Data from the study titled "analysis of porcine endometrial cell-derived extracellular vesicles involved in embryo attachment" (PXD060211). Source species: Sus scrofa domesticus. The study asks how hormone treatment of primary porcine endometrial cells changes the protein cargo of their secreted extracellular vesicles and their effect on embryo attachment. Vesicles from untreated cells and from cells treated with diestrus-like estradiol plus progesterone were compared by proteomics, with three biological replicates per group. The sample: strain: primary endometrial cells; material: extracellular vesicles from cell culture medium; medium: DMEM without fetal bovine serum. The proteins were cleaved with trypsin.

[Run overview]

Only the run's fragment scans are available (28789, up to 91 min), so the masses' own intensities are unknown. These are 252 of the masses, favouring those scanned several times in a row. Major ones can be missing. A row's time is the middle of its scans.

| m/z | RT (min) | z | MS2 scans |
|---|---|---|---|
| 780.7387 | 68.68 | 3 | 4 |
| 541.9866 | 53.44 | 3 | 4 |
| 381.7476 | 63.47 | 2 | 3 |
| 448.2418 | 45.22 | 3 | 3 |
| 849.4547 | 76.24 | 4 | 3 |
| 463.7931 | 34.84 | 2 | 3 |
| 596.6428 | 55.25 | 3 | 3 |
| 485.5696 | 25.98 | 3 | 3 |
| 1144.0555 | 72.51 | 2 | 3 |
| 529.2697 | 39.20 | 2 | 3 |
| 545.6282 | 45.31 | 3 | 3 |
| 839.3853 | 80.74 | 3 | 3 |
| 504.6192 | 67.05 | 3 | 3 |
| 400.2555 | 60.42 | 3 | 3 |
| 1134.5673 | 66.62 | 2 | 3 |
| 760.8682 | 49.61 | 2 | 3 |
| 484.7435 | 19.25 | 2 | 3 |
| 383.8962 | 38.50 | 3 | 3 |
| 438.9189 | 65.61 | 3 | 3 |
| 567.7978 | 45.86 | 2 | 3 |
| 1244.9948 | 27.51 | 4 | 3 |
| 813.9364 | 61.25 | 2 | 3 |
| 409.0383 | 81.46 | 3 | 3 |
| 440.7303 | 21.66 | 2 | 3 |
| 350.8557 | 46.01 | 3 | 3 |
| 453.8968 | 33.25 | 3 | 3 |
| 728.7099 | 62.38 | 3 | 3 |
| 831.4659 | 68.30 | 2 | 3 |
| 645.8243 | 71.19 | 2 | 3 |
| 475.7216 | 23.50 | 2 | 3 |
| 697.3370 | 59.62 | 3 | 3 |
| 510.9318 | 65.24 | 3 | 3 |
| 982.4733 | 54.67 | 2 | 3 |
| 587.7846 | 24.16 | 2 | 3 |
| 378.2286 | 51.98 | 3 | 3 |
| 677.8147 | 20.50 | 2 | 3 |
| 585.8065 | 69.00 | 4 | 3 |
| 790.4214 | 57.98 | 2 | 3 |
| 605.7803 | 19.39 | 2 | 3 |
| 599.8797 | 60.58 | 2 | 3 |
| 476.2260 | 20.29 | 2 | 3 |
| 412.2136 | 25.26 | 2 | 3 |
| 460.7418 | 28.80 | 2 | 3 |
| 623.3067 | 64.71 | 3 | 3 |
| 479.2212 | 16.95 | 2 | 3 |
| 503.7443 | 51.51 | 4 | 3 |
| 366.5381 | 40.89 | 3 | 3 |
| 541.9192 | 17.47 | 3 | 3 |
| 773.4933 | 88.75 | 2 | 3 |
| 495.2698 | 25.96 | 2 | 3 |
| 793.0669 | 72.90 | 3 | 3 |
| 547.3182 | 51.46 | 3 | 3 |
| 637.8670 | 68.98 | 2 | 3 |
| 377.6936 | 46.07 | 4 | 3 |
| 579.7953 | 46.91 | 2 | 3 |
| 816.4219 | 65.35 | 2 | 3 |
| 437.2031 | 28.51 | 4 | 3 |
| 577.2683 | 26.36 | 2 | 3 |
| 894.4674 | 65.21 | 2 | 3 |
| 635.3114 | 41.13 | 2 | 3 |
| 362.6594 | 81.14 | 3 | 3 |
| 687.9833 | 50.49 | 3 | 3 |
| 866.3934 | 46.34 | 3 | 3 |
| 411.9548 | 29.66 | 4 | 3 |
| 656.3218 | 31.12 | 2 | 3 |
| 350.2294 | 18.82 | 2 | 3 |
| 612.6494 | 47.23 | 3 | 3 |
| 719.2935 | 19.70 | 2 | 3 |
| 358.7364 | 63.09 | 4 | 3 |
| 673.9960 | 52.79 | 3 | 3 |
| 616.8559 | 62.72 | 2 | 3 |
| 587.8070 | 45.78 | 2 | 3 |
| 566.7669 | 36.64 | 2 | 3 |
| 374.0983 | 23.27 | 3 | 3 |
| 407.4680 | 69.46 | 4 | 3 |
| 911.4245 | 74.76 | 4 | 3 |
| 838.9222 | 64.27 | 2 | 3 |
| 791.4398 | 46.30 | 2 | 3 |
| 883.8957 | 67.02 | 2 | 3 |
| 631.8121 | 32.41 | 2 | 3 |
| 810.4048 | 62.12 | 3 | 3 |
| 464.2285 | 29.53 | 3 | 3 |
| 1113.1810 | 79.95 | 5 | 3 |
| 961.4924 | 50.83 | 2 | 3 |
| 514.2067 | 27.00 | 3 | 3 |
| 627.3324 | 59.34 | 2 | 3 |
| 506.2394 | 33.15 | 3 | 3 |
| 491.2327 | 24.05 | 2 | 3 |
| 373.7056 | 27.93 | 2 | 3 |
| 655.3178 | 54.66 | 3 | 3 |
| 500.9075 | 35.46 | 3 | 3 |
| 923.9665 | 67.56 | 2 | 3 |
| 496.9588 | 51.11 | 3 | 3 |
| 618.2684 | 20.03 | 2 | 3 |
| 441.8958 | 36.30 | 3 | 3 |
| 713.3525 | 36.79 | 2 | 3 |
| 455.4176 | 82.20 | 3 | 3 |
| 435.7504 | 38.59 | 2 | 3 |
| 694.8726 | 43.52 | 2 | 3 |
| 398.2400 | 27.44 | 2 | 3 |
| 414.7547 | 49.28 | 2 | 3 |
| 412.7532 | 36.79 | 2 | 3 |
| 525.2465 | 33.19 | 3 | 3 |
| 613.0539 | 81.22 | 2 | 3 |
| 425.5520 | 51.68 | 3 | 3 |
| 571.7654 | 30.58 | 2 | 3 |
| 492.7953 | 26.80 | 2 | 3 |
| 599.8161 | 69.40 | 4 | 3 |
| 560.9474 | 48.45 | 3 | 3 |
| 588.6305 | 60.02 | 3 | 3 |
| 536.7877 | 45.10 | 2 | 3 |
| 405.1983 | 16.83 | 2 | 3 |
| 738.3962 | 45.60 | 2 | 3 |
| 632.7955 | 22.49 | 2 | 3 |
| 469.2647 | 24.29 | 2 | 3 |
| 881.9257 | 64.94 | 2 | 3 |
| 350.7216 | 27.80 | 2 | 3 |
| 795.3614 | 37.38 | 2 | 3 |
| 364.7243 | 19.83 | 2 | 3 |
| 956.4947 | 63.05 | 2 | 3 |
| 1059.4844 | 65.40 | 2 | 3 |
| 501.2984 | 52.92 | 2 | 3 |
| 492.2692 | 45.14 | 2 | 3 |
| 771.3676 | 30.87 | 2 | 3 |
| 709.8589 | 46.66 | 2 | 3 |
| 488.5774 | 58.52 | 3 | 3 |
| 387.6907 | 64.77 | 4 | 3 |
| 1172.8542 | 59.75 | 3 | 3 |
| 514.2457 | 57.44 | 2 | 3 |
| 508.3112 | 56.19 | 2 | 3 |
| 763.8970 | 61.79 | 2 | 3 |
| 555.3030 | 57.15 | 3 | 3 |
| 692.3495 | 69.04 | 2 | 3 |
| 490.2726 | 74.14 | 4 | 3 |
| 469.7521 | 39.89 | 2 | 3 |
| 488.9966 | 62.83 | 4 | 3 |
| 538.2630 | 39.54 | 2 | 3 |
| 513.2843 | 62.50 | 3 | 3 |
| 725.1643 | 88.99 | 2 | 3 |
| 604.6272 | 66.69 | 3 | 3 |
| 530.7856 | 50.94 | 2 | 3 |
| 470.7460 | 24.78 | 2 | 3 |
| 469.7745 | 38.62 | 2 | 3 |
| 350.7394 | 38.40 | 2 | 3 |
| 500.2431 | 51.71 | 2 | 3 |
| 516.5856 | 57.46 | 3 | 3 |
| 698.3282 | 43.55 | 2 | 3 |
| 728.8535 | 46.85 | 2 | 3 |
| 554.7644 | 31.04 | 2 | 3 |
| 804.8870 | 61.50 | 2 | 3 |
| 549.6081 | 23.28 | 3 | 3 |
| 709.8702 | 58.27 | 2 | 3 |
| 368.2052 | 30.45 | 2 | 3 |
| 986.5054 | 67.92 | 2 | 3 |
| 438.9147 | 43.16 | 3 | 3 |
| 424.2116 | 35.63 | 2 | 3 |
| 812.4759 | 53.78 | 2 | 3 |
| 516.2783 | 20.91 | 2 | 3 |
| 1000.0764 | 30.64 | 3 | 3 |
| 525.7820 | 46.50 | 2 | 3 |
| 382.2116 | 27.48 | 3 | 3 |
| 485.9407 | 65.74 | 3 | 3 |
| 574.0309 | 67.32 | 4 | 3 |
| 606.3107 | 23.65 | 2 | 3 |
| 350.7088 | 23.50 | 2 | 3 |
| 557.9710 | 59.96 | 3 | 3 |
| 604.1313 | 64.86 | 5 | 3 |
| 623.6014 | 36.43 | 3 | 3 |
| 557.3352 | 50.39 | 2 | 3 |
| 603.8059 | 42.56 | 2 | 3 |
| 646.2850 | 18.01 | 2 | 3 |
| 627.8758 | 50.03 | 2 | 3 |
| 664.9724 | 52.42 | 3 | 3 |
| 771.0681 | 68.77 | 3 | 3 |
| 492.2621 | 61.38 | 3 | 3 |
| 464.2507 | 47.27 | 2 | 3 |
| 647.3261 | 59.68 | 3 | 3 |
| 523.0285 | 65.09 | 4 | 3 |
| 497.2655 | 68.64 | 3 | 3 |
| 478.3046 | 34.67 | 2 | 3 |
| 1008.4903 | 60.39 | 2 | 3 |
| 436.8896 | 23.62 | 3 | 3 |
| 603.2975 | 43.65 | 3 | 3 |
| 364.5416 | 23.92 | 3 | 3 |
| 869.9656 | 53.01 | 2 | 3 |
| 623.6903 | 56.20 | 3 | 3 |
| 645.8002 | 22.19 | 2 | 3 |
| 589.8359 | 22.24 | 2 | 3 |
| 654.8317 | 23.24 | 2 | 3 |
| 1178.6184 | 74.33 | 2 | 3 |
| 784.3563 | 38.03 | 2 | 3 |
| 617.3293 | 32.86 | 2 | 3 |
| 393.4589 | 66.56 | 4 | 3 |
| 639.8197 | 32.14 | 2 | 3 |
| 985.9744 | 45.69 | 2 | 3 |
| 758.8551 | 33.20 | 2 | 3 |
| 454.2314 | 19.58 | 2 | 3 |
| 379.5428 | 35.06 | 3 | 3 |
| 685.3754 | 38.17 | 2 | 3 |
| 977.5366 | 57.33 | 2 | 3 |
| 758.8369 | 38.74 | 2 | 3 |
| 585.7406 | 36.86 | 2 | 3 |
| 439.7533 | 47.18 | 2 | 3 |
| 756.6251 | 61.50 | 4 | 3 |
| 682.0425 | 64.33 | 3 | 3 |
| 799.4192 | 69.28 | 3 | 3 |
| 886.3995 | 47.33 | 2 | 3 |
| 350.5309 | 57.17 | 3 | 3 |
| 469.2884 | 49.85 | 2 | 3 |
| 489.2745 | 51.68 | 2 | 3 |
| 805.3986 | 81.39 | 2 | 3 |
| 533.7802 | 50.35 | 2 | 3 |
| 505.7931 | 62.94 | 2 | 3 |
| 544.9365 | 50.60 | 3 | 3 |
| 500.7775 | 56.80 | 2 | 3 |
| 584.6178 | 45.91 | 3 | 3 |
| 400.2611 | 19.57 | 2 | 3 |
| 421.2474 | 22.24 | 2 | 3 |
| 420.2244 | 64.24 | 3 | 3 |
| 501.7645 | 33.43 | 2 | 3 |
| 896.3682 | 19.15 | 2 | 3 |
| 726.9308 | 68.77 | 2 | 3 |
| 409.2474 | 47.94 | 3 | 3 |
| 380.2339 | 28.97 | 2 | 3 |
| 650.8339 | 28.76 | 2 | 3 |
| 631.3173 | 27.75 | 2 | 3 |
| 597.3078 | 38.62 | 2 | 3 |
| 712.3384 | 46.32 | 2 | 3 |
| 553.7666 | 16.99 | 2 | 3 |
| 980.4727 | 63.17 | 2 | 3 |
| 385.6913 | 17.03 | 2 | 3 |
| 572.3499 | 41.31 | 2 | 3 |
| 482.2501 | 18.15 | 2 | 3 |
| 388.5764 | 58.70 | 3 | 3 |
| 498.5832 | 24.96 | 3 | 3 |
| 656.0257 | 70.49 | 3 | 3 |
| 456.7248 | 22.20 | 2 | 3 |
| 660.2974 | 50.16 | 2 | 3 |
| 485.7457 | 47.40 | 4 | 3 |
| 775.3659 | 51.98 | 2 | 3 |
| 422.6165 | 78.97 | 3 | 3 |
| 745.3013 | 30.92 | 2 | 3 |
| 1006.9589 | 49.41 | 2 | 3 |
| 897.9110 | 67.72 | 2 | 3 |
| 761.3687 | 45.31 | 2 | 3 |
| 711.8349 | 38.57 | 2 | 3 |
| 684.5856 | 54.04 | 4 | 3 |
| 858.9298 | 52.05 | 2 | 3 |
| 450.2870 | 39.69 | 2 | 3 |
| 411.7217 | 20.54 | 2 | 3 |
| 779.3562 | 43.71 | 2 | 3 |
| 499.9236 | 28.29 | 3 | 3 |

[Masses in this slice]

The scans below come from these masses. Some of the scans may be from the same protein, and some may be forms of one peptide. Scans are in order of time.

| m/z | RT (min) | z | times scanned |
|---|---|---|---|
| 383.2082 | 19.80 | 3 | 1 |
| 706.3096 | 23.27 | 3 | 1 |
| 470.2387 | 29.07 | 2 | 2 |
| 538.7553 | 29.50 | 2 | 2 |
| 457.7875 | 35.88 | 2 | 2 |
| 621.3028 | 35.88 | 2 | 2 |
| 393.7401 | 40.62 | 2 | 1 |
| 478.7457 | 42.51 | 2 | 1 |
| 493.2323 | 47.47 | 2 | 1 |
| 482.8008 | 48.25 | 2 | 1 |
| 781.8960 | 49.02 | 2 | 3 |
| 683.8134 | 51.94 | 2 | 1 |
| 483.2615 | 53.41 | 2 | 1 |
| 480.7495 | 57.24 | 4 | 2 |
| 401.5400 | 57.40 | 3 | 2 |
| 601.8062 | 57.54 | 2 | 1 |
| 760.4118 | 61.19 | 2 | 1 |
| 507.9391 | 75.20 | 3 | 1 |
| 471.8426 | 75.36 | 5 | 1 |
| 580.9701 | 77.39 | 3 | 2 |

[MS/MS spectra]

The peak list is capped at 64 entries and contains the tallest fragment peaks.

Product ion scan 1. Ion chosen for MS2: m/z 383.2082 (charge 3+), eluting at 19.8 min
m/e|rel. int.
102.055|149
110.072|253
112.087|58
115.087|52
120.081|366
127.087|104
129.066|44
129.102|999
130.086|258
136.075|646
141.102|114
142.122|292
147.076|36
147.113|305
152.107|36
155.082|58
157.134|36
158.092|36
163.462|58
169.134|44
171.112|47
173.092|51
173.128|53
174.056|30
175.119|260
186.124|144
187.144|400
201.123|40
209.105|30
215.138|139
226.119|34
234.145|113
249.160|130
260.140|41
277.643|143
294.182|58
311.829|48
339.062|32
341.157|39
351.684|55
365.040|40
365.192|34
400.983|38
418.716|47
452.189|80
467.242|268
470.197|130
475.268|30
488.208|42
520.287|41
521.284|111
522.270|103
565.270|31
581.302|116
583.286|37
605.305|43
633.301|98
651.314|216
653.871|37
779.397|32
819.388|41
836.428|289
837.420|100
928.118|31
Match: ITPGKENNFK
Est. probability: 99%
Ions assigned: 147.113 y1+, 294.182 y2+, 522.270 y4+, 651.314 y5+, 779.397 y6+, 836.428 y7+, 418.716 y7++, 467.242 y8++, 311.829 y8+++, 215.138 b2+, 249.160 b5++, 129.102 y1-H2O+, 130.086 y1-NH3+, 633.301 y5-H2O+, 819.388 y7-NH3+, 837.420 b8-NH3+, 187.144 a2+, 102.055 immonium E, 120.081 immonium F

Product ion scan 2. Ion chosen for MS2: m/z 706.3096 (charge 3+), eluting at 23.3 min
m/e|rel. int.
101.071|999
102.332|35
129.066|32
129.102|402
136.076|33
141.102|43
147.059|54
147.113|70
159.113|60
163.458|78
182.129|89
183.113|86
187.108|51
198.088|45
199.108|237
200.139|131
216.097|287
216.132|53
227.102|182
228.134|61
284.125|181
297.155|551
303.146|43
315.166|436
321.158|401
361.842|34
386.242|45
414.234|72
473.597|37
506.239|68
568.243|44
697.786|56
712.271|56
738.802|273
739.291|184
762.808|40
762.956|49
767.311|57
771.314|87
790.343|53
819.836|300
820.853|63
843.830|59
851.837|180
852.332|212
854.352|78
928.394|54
Match: VSQVPEGPESDHSNM[+15.9949]GQC[+71.0371]K at M+1
Est. probability: 90%
Ions assigned: 147.113 y1+, 321.158 y2+, 506.239 y4+, 767.311 y6+, 854.352 y7+, 738.802 y13++, 851.837 y15++, 187.108 b2+, 315.166 b3+, 414.234 b4+, 129.102 y1-H2O+, 303.146 y2-H2O+, 297.155 b3-H2O+, 159.113 a2+, 386.242 a4+, 284.125 int(PEG), 101.071 immonium Q, 852.332 y15++ M+1

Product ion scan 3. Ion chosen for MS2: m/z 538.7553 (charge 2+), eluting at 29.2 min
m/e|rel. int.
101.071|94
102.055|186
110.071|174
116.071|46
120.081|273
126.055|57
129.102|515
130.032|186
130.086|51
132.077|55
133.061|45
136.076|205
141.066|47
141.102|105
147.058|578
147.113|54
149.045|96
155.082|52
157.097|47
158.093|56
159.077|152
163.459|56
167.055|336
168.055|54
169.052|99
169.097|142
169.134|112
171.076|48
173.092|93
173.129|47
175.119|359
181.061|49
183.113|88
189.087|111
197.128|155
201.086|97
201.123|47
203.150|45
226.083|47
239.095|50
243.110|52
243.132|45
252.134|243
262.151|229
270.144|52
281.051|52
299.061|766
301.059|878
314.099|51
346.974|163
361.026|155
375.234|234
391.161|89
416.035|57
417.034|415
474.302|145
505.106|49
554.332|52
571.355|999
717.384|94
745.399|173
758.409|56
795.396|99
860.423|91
Match: ESDC[+71.0371]PVLSR
Est. probability: 90%
Ions assigned: 175.119 y1+, 262.151 y2+, 375.234 y3+, 474.302 y4+, 571.355 y5+, 745.399 y6+, 860.423 y7+, 158.093 y1-NH3+, 554.332 y5-NH3+, 314.099 b3-H2O+, 102.055 a1+, 189.087 a2+

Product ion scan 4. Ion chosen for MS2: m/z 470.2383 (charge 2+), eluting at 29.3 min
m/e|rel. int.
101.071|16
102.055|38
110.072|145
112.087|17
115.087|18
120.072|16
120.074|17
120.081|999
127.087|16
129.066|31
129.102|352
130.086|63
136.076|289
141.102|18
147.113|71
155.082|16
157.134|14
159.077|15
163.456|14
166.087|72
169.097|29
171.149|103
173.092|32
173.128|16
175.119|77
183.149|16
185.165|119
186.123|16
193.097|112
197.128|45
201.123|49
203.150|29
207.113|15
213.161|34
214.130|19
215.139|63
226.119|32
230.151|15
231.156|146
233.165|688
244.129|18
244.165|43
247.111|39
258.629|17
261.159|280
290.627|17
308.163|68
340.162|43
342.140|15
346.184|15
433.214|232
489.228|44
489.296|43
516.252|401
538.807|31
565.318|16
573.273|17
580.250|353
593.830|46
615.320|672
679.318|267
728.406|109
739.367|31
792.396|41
Match: none found

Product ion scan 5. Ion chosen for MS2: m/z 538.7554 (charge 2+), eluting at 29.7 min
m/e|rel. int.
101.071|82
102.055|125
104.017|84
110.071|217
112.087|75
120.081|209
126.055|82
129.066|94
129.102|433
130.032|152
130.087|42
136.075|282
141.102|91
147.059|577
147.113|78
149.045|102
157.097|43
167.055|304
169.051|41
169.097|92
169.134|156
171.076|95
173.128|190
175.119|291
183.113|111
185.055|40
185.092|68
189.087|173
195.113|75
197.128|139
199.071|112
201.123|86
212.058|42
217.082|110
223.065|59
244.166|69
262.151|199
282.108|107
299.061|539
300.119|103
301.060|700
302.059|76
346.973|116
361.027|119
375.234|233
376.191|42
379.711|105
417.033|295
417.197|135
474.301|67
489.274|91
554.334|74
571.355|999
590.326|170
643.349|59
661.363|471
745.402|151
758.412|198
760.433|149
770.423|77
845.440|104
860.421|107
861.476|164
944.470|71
Same precursor as scan 3. Recurring here: scan 3's y1+, y2+, y3+, y4+, y5+, y6+ and y7+.
Match: ESDC[+71.0371]PVLSR
Est. probability: 90%
Ions assigned: 175.119 y1+, 262.151 y2+, 375.234 y3+, 474.301 y4+, 571.355 y5+, 745.402 y6+, 860.421 y7+, 217.082 b2+, 554.334 y5-NH3+, 199.071 b2-H2O+, 102.055 a1+, 189.087 a2+, 112.087 immonium R-NH3

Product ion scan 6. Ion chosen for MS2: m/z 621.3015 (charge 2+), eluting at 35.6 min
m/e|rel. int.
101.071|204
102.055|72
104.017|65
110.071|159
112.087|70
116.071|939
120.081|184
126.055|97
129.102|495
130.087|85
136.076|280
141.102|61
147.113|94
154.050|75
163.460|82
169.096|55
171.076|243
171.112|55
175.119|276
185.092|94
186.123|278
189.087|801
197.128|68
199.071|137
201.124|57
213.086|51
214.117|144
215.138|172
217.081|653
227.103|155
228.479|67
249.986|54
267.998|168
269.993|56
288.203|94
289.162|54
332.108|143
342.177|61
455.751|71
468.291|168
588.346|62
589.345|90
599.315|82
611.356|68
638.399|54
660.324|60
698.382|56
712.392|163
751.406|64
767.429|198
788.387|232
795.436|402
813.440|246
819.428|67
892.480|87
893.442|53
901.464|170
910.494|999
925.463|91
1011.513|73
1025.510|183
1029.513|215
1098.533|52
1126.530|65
Match: SEDPTLRPTEP
Est. probability: 99%
Ions assigned: 116.071 y1+, 599.315 y5+, 712.392 y6+, 813.440 y7+, 910.494 y8+, 455.751 y8++, 1025.510 y9+, 217.081 b2+, 332.108 b3+, 1126.530 b10+, 227.103 y2-H2O+, 795.436 y7-H2O+, 892.480 y8-H2O+, 199.071 b2-H2O+, 189.087 a2+, 1098.533 a10+, 185.092 int(DP-CO), 197.128 int(TL-H2O), 213.086 int(DP), 215.138 int(TL), 468.291 int(PTLR), 102.055 immonium E, 112.087 immonium R-NH3

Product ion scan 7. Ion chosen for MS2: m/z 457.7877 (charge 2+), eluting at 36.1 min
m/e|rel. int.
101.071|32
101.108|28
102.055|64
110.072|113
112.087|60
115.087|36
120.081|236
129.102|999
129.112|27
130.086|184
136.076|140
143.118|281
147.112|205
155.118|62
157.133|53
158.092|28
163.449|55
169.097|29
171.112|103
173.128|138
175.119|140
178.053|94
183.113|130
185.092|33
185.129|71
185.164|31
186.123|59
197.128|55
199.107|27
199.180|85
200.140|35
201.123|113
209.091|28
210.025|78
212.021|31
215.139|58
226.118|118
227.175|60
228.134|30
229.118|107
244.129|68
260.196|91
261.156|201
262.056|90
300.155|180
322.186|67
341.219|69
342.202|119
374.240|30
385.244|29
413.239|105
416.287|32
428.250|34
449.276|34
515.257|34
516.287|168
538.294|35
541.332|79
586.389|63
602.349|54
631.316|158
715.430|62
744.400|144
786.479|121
Match: KALDLINK
Est. probability: 99%
Ions assigned: 147.112 y1+, 261.156 y2+, 374.240 y3+, 602.349 y5+, 715.430 y6+, 786.479 y7+, 200.140 b2+, 428.250 b4+, 541.332 b5+, 129.102 y1-H2O+, 130.086 y1-NH3+, 244.129 y2-NH3+, 183.113 b2-NH3+, 101.108 a1+, 449.276 prec-NH3++, 300.155 int(ALD), 341.219 int(LIN), 342.202 int(LDL), 413.239 int(ALDL)

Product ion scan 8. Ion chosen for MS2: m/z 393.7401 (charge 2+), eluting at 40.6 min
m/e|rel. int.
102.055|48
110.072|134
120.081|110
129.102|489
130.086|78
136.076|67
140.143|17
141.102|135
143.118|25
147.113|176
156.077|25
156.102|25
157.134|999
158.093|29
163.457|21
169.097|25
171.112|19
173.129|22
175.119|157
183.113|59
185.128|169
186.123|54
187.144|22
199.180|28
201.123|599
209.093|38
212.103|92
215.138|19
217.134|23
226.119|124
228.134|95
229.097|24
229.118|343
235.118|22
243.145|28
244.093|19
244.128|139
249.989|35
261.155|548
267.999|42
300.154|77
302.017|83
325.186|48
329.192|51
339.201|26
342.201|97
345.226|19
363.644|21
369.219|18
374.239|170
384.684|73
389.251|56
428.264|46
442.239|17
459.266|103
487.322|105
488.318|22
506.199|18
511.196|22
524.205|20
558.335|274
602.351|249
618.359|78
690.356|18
Against scan 7, this peptide measures about 128.10 Da lighter. Recurring here: scan 7's y1+, y2+, y3+ and y5+. Shifted by that mass: scan 7's b4+ to 300.154 (b3+ here).
Match: ALDLINK
Est. probability: 98%
Ions assigned: 147.113 y1+, 261.155 y2+, 374.239 y3+, 487.322 y4+, 602.351 y5+, 185.128 b2+, 300.154 b3+, 129.102 y1-H2O+, 130.086 y1-NH3+, 243.145 y2-H2O+, 244.128 y2-NH3+, 157.134 a2+, 342.201 int(LDL)

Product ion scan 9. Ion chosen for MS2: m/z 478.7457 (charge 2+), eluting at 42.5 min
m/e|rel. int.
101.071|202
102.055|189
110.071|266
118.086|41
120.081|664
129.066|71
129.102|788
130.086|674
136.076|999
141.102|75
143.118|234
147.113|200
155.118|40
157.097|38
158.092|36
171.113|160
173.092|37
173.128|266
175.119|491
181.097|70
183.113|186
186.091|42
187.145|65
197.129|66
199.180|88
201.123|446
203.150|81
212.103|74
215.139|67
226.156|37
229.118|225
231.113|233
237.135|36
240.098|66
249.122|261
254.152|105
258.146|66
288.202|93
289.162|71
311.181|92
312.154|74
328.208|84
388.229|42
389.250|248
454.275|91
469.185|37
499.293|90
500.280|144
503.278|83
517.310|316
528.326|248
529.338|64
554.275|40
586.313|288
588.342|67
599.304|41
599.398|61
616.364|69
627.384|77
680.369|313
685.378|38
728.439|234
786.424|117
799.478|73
Match: EFYQTLR
Est. probability: 50%
Not ruled out: EFYQTIR - 50%
Mass alone cannot separate the I and L versions.
Ions assigned, taking the likeliest candidate: 175.119 y1+, 288.202 y2+, 389.250 y3+, 517.310 y4+, 680.369 y5+, 158.092 y1-NH3+, 499.293 y4-H2O+, 500.280 y4-NH3+, 102.055 a1+, 249.122 a2+, 101.071 immonium Q, 120.081 immonium F, 136.076 immonium Y

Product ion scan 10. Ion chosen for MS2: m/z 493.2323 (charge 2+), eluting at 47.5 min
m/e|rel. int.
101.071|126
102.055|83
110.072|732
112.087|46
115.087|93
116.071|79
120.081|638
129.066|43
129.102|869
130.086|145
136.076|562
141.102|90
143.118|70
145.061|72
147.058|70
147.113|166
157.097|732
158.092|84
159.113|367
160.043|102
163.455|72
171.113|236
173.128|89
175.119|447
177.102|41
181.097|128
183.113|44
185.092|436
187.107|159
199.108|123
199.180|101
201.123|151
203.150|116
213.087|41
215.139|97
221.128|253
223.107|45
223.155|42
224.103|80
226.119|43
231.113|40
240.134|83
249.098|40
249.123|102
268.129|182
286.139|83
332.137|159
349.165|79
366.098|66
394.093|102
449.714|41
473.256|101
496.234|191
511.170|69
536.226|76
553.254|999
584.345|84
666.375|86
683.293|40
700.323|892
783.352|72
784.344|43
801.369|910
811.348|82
Match: SPTFGFC[+71.0371]R
Est. probability: 90%
Ions assigned: 175.119 y1+, 349.165 y2+, 496.234 y3+, 553.254 y4+, 700.323 y5+, 801.369 y6+, 449.714 y7++, 185.092 b2+, 286.139 b3+, 811.348 b7+, 158.092 y1-NH3+, 332.137 y2-NH3+, 536.226 y4-NH3+, 683.293 y5-NH3+, 783.352 y6-H2O+, 784.344 y6-NH3+, 268.129 b3-H2O+, 157.097 a2+, 171.113 int(PT-CO), 181.097 int(PT-H2O), 199.108 int(PT), 221.128 int(TF-CO), 231.113 int(TF-H2O), 249.123 int(TF), 112.087 immonium R-NH3, 120.081 immonium F

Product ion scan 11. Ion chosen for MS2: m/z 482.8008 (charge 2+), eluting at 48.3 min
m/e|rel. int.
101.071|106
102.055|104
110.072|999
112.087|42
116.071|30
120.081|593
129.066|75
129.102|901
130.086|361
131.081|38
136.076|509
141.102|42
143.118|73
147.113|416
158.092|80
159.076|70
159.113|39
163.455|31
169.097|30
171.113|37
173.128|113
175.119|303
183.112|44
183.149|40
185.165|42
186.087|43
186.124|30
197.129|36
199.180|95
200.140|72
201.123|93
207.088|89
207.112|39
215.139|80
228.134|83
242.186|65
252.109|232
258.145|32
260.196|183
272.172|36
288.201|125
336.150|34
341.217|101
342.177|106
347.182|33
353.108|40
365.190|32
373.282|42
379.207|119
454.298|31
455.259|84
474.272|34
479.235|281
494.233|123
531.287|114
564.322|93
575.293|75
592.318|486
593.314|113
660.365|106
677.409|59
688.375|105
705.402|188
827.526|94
Match: HNLNILIK
Est. probability: 99%
Ions assigned: 147.113 y1+, 260.196 y2+, 373.282 y3+, 827.526 y7+, 252.109 b2+, 365.190 b3+, 479.235 b4+, 592.318 b5+, 705.402 b6+, 129.102 y1-H2O+, 130.086 y1-NH3+, 242.186 y2-H2O+, 347.182 b3-H2O+, 575.293 b5-NH3+, 688.375 b6-NH3+, 564.322 a5+, 677.409 a6+, 341.217 int(LNI), 342.177 int(NLN), 454.298 int(LNIL), 455.259 int(NLNI), 110.072 immonium H

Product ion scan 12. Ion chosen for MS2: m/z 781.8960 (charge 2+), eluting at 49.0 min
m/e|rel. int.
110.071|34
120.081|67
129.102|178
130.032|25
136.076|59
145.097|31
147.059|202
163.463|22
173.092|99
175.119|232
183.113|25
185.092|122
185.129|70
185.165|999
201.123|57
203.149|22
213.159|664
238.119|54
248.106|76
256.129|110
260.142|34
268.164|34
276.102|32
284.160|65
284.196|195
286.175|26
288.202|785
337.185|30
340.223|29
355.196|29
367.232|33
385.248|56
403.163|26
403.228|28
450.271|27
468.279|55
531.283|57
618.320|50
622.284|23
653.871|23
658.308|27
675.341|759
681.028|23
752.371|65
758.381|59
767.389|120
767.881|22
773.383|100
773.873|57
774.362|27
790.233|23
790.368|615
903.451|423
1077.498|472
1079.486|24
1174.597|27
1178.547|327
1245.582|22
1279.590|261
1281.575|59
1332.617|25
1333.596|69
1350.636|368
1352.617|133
Match: VIATTC[+71.0371]LDGSQDLR
Est. probability: 90%
Ions assigned: 175.119 y1+, 288.202 y2+, 403.228 y3+, 531.283 y4+, 618.320 y5+, 675.341 y6+, 790.368 y7+, 903.451 y8+, 1077.498 y9+, 1178.547 y10+, 1279.590 y11+, 1350.636 y12+, 213.159 b2+, 284.196 b3+, 385.248 b4+, 658.308 y6-NH3+, 1332.617 y12-H2O+, 1333.596 y12-NH3+, 367.232 b4-H2O+, 468.279 b5-H2O+, 185.165 a2+, 773.383 prec-NH3++, 145.097 int(AT-CO), 173.092 int(AT), 185.129 int(IA), 248.106 int(TC[+71.0371]-CO), 268.164 int(IAT-H2O), 276.102 int(TC[+71.0371]), 286.175 int(IAT), 403.163 int(C[+71.0371]LD)

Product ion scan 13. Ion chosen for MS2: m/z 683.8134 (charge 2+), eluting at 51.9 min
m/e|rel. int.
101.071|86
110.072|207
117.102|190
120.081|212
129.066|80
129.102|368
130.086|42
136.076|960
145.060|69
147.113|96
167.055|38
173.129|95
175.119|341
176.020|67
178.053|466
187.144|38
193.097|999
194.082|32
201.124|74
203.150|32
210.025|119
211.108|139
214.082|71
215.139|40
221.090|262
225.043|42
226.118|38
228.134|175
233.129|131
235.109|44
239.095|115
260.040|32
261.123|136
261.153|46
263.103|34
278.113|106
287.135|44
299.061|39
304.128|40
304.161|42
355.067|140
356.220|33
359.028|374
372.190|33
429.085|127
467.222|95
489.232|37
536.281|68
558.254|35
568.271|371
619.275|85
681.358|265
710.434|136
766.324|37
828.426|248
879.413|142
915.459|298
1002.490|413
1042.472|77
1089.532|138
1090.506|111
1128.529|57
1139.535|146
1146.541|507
Match: GYGSSSFITYER
Est. probability: 90%
Ions assigned: 175.119 y1+, 304.161 y2+, 467.222 y3+, 568.271 y4+, 681.358 y5+, 828.426 y6+, 915.459 y7+, 1002.490 y8+, 1089.532 y9+, 1146.541 y10+, 221.090 b2+, 278.113 b3+, 287.135 y2-NH3+, 1128.529 y10-H2O+, 193.097 a2+, 145.060 int(GS), 187.144 int(IT-CO), 215.139 int(IT), 235.109 int(SF), 120.081 immonium F, 136.076 immonium Y

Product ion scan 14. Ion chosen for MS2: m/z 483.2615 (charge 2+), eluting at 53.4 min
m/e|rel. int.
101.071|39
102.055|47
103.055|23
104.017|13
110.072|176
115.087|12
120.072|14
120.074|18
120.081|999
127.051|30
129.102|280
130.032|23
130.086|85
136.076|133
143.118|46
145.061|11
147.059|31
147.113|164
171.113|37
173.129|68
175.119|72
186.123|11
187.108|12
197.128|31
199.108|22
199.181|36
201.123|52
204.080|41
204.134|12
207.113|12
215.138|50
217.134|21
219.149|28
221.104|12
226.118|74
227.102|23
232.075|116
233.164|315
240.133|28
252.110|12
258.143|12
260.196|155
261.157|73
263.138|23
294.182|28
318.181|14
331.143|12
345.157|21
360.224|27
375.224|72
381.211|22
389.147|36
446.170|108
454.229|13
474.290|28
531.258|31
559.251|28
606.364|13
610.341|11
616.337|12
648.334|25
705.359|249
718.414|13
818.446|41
Match: FLGC[+71.0371]VDIK
Est. probability: 90%
Ions assigned: 147.113 y1+, 260.196 y2+, 375.224 y3+, 474.290 y4+, 648.334 y5+, 705.359 y6+, 818.446 y7+, 261.157 b2+, 318.181 b3+, 129.102 y1-H2O+, 130.086 y1-NH3+, 233.164 a2+, 143.118 int(LG-CO), 171.113 int(LG), 204.080 int(GC[+71.0371]-CO), 232.075 int(GC[+71.0371]), 331.143 int(GC[+71.0371]V), 345.157 int(LGC[+71.0371]), 389.147 int(C[+71.0371]VD), 446.170 int(GC[+71.0371]VD), 120.081 immonium F

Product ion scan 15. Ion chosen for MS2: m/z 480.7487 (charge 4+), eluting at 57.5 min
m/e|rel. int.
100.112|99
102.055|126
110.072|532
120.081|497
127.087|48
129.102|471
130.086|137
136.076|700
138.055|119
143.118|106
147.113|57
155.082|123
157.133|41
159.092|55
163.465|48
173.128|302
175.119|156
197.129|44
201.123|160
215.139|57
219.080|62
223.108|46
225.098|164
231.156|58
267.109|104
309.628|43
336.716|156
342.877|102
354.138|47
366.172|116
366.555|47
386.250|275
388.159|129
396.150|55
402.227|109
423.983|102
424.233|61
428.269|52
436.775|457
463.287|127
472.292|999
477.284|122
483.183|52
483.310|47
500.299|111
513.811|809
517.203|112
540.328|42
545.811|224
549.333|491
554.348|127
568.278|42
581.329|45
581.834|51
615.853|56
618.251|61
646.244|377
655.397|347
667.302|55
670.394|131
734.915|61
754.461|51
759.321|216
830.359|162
Match: unassigned

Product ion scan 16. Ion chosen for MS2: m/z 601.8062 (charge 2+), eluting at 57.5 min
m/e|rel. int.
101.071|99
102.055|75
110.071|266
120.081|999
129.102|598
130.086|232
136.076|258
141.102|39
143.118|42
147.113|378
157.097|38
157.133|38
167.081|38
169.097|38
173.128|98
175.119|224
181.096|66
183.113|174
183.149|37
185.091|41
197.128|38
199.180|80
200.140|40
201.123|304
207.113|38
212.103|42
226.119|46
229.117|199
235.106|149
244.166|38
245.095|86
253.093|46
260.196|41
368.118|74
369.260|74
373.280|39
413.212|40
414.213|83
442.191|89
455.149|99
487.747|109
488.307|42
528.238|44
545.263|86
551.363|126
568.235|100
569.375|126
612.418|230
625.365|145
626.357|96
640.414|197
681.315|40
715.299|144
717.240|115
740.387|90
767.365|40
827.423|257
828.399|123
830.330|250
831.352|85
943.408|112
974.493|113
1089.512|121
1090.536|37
Match: LDFSDHDLLK
Est. probability: 99%
Ions assigned: 147.113 y1+, 260.196 y2+, 373.280 y3+, 488.307 y4+, 625.365 y5+, 740.387 y6+, 827.423 y7+, 414.213 y7++, 974.493 y8+, 487.747 y8++, 1089.512 y9+, 545.263 y9++, 229.117 b2+, 715.299 b6+, 830.330 b7+, 943.408 b8+, 129.102 y1-H2O+, 130.086 y1-NH3+, 201.123 a2+, 207.113 int(FS-CO), 235.106 int(FS), 253.093 int(DH), 368.118 int(DHD), 455.149 int(SDHD), 110.071 immonium H, 120.081 immonium F

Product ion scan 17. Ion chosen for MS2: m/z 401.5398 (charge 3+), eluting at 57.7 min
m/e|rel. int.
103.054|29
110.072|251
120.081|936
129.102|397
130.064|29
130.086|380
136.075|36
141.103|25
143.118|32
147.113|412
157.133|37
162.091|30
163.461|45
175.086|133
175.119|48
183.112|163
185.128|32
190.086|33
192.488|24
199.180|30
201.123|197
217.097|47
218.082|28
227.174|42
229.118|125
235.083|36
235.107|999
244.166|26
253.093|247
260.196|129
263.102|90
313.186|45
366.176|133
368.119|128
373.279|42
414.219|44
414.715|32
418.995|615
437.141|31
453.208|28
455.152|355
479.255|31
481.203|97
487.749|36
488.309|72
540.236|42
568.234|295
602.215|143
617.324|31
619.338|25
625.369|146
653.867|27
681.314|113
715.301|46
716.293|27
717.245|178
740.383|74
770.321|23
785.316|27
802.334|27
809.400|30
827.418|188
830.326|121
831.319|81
The same neutral mass as scan 16, at another charge and at about the same time. The peaks in common include that scan's y2+, y3+, y4+, y5+, y6+, y7+, y7++ and y8++.
Match: LDFSDHDLLK
Est. probability: 99%
Ions assigned: 147.113 y1+, 260.196 y2+, 373.279 y3+, 488.309 y4+, 625.369 y5+, 313.186 y5++, 740.383 y6+, 827.418 y7+, 414.219 y7++, 487.749 y8++, 229.118 b2+, 715.301 b6+, 830.326 b7+, 129.102 y1-H2O+, 130.086 y1-NH3+, 809.400 y7-H2O+, 201.123 a2+, 802.334 a7+, 366.176 int(HDL), 368.119 int(DHD), 455.152 int(SDHD), 481.203 int(DHDL), 110.072 immonium H, 120.081 immonium F

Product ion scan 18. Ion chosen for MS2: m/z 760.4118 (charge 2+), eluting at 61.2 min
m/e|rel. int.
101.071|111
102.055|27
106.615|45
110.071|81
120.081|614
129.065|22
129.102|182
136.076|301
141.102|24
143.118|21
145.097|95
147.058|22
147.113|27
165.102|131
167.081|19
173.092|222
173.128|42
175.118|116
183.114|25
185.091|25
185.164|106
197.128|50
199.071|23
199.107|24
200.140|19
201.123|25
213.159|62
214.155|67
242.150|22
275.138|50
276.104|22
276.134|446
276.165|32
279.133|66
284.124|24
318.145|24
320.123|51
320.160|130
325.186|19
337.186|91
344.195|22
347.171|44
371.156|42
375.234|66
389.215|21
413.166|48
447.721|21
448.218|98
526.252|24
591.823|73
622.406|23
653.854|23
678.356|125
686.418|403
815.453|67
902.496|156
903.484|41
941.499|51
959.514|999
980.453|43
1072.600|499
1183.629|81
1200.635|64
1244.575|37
Match: TAFQIGSEPTIVTR
Est. probability: 99%
Ions assigned: 175.118 y1+, 276.165 y2+, 375.234 y3+, 686.418 y6+, 815.453 y7+, 902.496 y8+, 959.514 y9+, 1072.600 y10+, 173.092 b2+, 320.160 b3+, 448.218 b4+, 941.499 y9-H2O+, 1183.629 y11-NH3+, 591.823 y11-H2O++, 145.097 a2+, 173.128 int(VT-CO), 183.114 int(VT-H2O), 185.164 int(IV-CO), 199.107 int(PT), 201.123 int(VT), 213.159 int(IV), 214.155 int(QI-CO), 242.150 int(QI), 276.134 int(FQ), 347.171 int(AFQ), 371.156 int(GSEP), 389.215 int(FQI), 101.071 immonium Q, 102.055 immonium E, 120.081 immonium F

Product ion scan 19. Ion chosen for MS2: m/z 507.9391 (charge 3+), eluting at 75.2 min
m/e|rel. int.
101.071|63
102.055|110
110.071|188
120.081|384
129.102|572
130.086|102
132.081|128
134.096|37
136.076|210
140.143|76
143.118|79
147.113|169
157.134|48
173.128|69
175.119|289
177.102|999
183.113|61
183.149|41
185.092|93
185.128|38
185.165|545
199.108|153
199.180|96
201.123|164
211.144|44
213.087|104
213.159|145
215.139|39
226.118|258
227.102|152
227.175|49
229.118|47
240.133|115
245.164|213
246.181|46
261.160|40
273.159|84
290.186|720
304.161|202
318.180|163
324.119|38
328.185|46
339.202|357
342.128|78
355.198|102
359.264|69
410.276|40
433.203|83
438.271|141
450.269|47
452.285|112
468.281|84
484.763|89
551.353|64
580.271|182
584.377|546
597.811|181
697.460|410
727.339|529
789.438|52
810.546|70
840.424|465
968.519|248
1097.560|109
Match: VLDPEKLFFEER
Est. probability: 99%
Ions assigned: 175.119 y1+, 304.161 y2+, 433.203 y3+, 580.271 y4+, 727.339 y5+, 840.424 y6+, 968.519 y7+, 484.763 y7++, 1097.560 y8+, 597.811 y9++, 213.159 b2+, 328.185 b3+, 185.165 a2+, 324.119 int(DPE-H2O), 342.128 int(DPE), 355.198 int(PEK), 468.281 int(PEKL), 102.055 immonium E, 120.081 immonium F

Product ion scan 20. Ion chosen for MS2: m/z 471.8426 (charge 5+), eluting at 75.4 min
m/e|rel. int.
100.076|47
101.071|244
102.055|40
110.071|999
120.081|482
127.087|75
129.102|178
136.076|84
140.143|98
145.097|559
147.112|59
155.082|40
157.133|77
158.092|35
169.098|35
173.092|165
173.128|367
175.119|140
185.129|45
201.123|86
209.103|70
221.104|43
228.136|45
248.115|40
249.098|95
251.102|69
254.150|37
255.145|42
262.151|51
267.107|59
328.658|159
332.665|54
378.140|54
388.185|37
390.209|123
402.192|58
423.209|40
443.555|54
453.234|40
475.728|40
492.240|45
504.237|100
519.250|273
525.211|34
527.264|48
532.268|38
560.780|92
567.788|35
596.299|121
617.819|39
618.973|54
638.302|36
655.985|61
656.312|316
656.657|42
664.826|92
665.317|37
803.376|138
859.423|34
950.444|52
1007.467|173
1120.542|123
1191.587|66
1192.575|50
Match: TATVQHEFLHALGFFHEQSR
Est. probability: 90%
Ions assigned: 175.119 y1+, 262.151 y2+, 390.209 y3+, 519.250 y4+, 656.312 y5+, 328.658 y5++, 803.376 y6+, 402.192 y6++, 950.444 y7+, 475.728 y7++, 1007.467 y8+, 504.237 y8++, 1120.542 y9+, 560.780 y9++, 1191.587 y10+, 596.299 y10++, 664.826 y11++, 443.555 y11+++, 859.423 y14++, 618.973 y15+++, 173.092 b2+, 655.985 b17+++, 158.092 y1-NH3+, 638.302 y5-H2O+, 155.082 b2-H2O+, 145.097 a2+, 157.133 int(AL-CO), 173.128 int(TV-CO), 185.129 int(AL), 201.123 int(TV), 209.103 int(HA), 228.136 int(VQ), 249.098 int(HE-H2O), 267.107 int(HE), 527.264 int(HEFL), 101.071 immonium Q, 102.055 immonium E, 110.071 immonium H, 120.081 immonium F

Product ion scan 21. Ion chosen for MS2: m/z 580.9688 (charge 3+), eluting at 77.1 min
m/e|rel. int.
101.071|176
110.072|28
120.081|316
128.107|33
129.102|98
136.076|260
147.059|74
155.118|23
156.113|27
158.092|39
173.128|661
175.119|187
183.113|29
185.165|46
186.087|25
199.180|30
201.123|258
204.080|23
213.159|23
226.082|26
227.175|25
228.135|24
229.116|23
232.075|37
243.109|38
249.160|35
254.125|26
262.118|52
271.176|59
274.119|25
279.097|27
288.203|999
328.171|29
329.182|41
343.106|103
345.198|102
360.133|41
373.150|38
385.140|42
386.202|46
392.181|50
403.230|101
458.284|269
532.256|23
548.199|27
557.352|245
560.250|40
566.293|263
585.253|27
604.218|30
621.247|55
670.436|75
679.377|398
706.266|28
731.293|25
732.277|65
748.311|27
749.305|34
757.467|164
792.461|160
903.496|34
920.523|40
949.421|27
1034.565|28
Match: TVQGC[+71.0371]FNQLLYDIR
Est. probability: 90%
Ions assigned: 175.119 y1+, 288.203 y2+, 403.230 y3+, 566.293 y4+, 679.377 y5+, 792.461 y6+, 920.523 y7+, 1034.565 y8+, 201.123 b2+, 329.182 b3+, 386.202 b4+, 560.250 b5+, 949.421 b8+, 158.092 y1-NH3+, 271.176 y2-NH3+, 903.496 y7-NH3+, 183.113 b2-H2O+, 173.128 a2+, 532.256 a5+, 186.087 int(QG), 199.180 int(LL-CO), 204.080 int(GC[+71.0371]-CO), 227.175 int(LL), 228.135 int(VQ), 229.116 int(DI), 232.075 int(GC[+71.0371]), 243.109 int(NQ), 262.118 int(FN), 279.097 int(YD), 360.133 int(QGC[+71.0371]), 392.181 int(LYD), 101.071 immonium Q, 120.081 immonium F, 136.076 immonium Y

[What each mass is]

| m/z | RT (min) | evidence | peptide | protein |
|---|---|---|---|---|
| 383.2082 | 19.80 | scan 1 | ITPGKENNFK | MEP1B |
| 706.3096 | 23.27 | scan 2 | VSQVPEGPESDHSNM[+15.9949]GQC[+71.0371]K at M+1 | MEP1B |
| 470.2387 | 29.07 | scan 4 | unlabelled | - |
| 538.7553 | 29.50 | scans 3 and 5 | ESDC[+71.0371]PVLSR | Histidine-rich glycoprotein (A0A8D1ISJ5) |
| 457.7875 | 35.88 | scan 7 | KALDLINK | Histidine-rich glycoprotein (A0A8D1ISJ5) |
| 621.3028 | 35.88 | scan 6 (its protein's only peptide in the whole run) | SEDPTLRPTEP | RHCG (rests on one peptide) |
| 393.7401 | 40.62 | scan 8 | ALDLINK | Histidine-rich glycoprotein (A0A8D1ISJ5) |
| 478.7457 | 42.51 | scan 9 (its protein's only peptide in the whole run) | EFYQTLR (I or L uncertain) | RNA-directed DNA polymerase (A0A4X1UKW0) (rests on one peptide) |
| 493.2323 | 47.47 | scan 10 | SPTFGFC[+71.0371]R | Histidine-rich glycoprotein (A0A8D1ISJ5) |
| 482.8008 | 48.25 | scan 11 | HNLNILIK | SLA-DQA |
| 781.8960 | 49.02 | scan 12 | VIATTC[+71.0371]LDGSQDLR | Histidine-rich glycoprotein (A0A8D1ISJ5) |
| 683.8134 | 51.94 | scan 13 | GYGSSSFITYER | MEP1B |
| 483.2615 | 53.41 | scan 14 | FLGC[+71.0371]VDIK | PSMD13 |
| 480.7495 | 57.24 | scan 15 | unlabelled | - |
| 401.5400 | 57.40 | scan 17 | LDFSDHDLLK | MEP1B |
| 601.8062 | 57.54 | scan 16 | LDFSDHDLLK | MEP1B |
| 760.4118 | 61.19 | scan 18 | TAFQIGSEPTIVTR | MEP1B |
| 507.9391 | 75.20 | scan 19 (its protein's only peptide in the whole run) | VLDPEKLFFEER | N-acetylglucosamine-6-phosphate deacetylase (A0A8D0UEB3) (rests on one peptide) |
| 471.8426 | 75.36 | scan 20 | TATVQHEFLHALGFFHEQSR | MEP1B |
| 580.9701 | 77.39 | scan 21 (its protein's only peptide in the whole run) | TVQGC[+71.0371]FNQLLYDIR | Tetraspanin-1 (A0A8D1JIX7) (rests on one peptide) |

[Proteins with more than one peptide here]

- Scans 1, 2, 13, 16, 17, 18 and 20: 6 peptides of Meprin A subunit (MEP1B, A0A8D0MQI0). These scans cover residues 147-166, 180-189, 214-227, 239-248, 288-306 and 556-567 of its 701 residues.
- Scans 3, 5, 7, 8, 10 and 12: 5 peptides of Histidine-rich glycoprotein (A0A8D1ISJ5). These scans cover residues 36-43, 78-86, 110-123 and 212-219 of its 561 residues.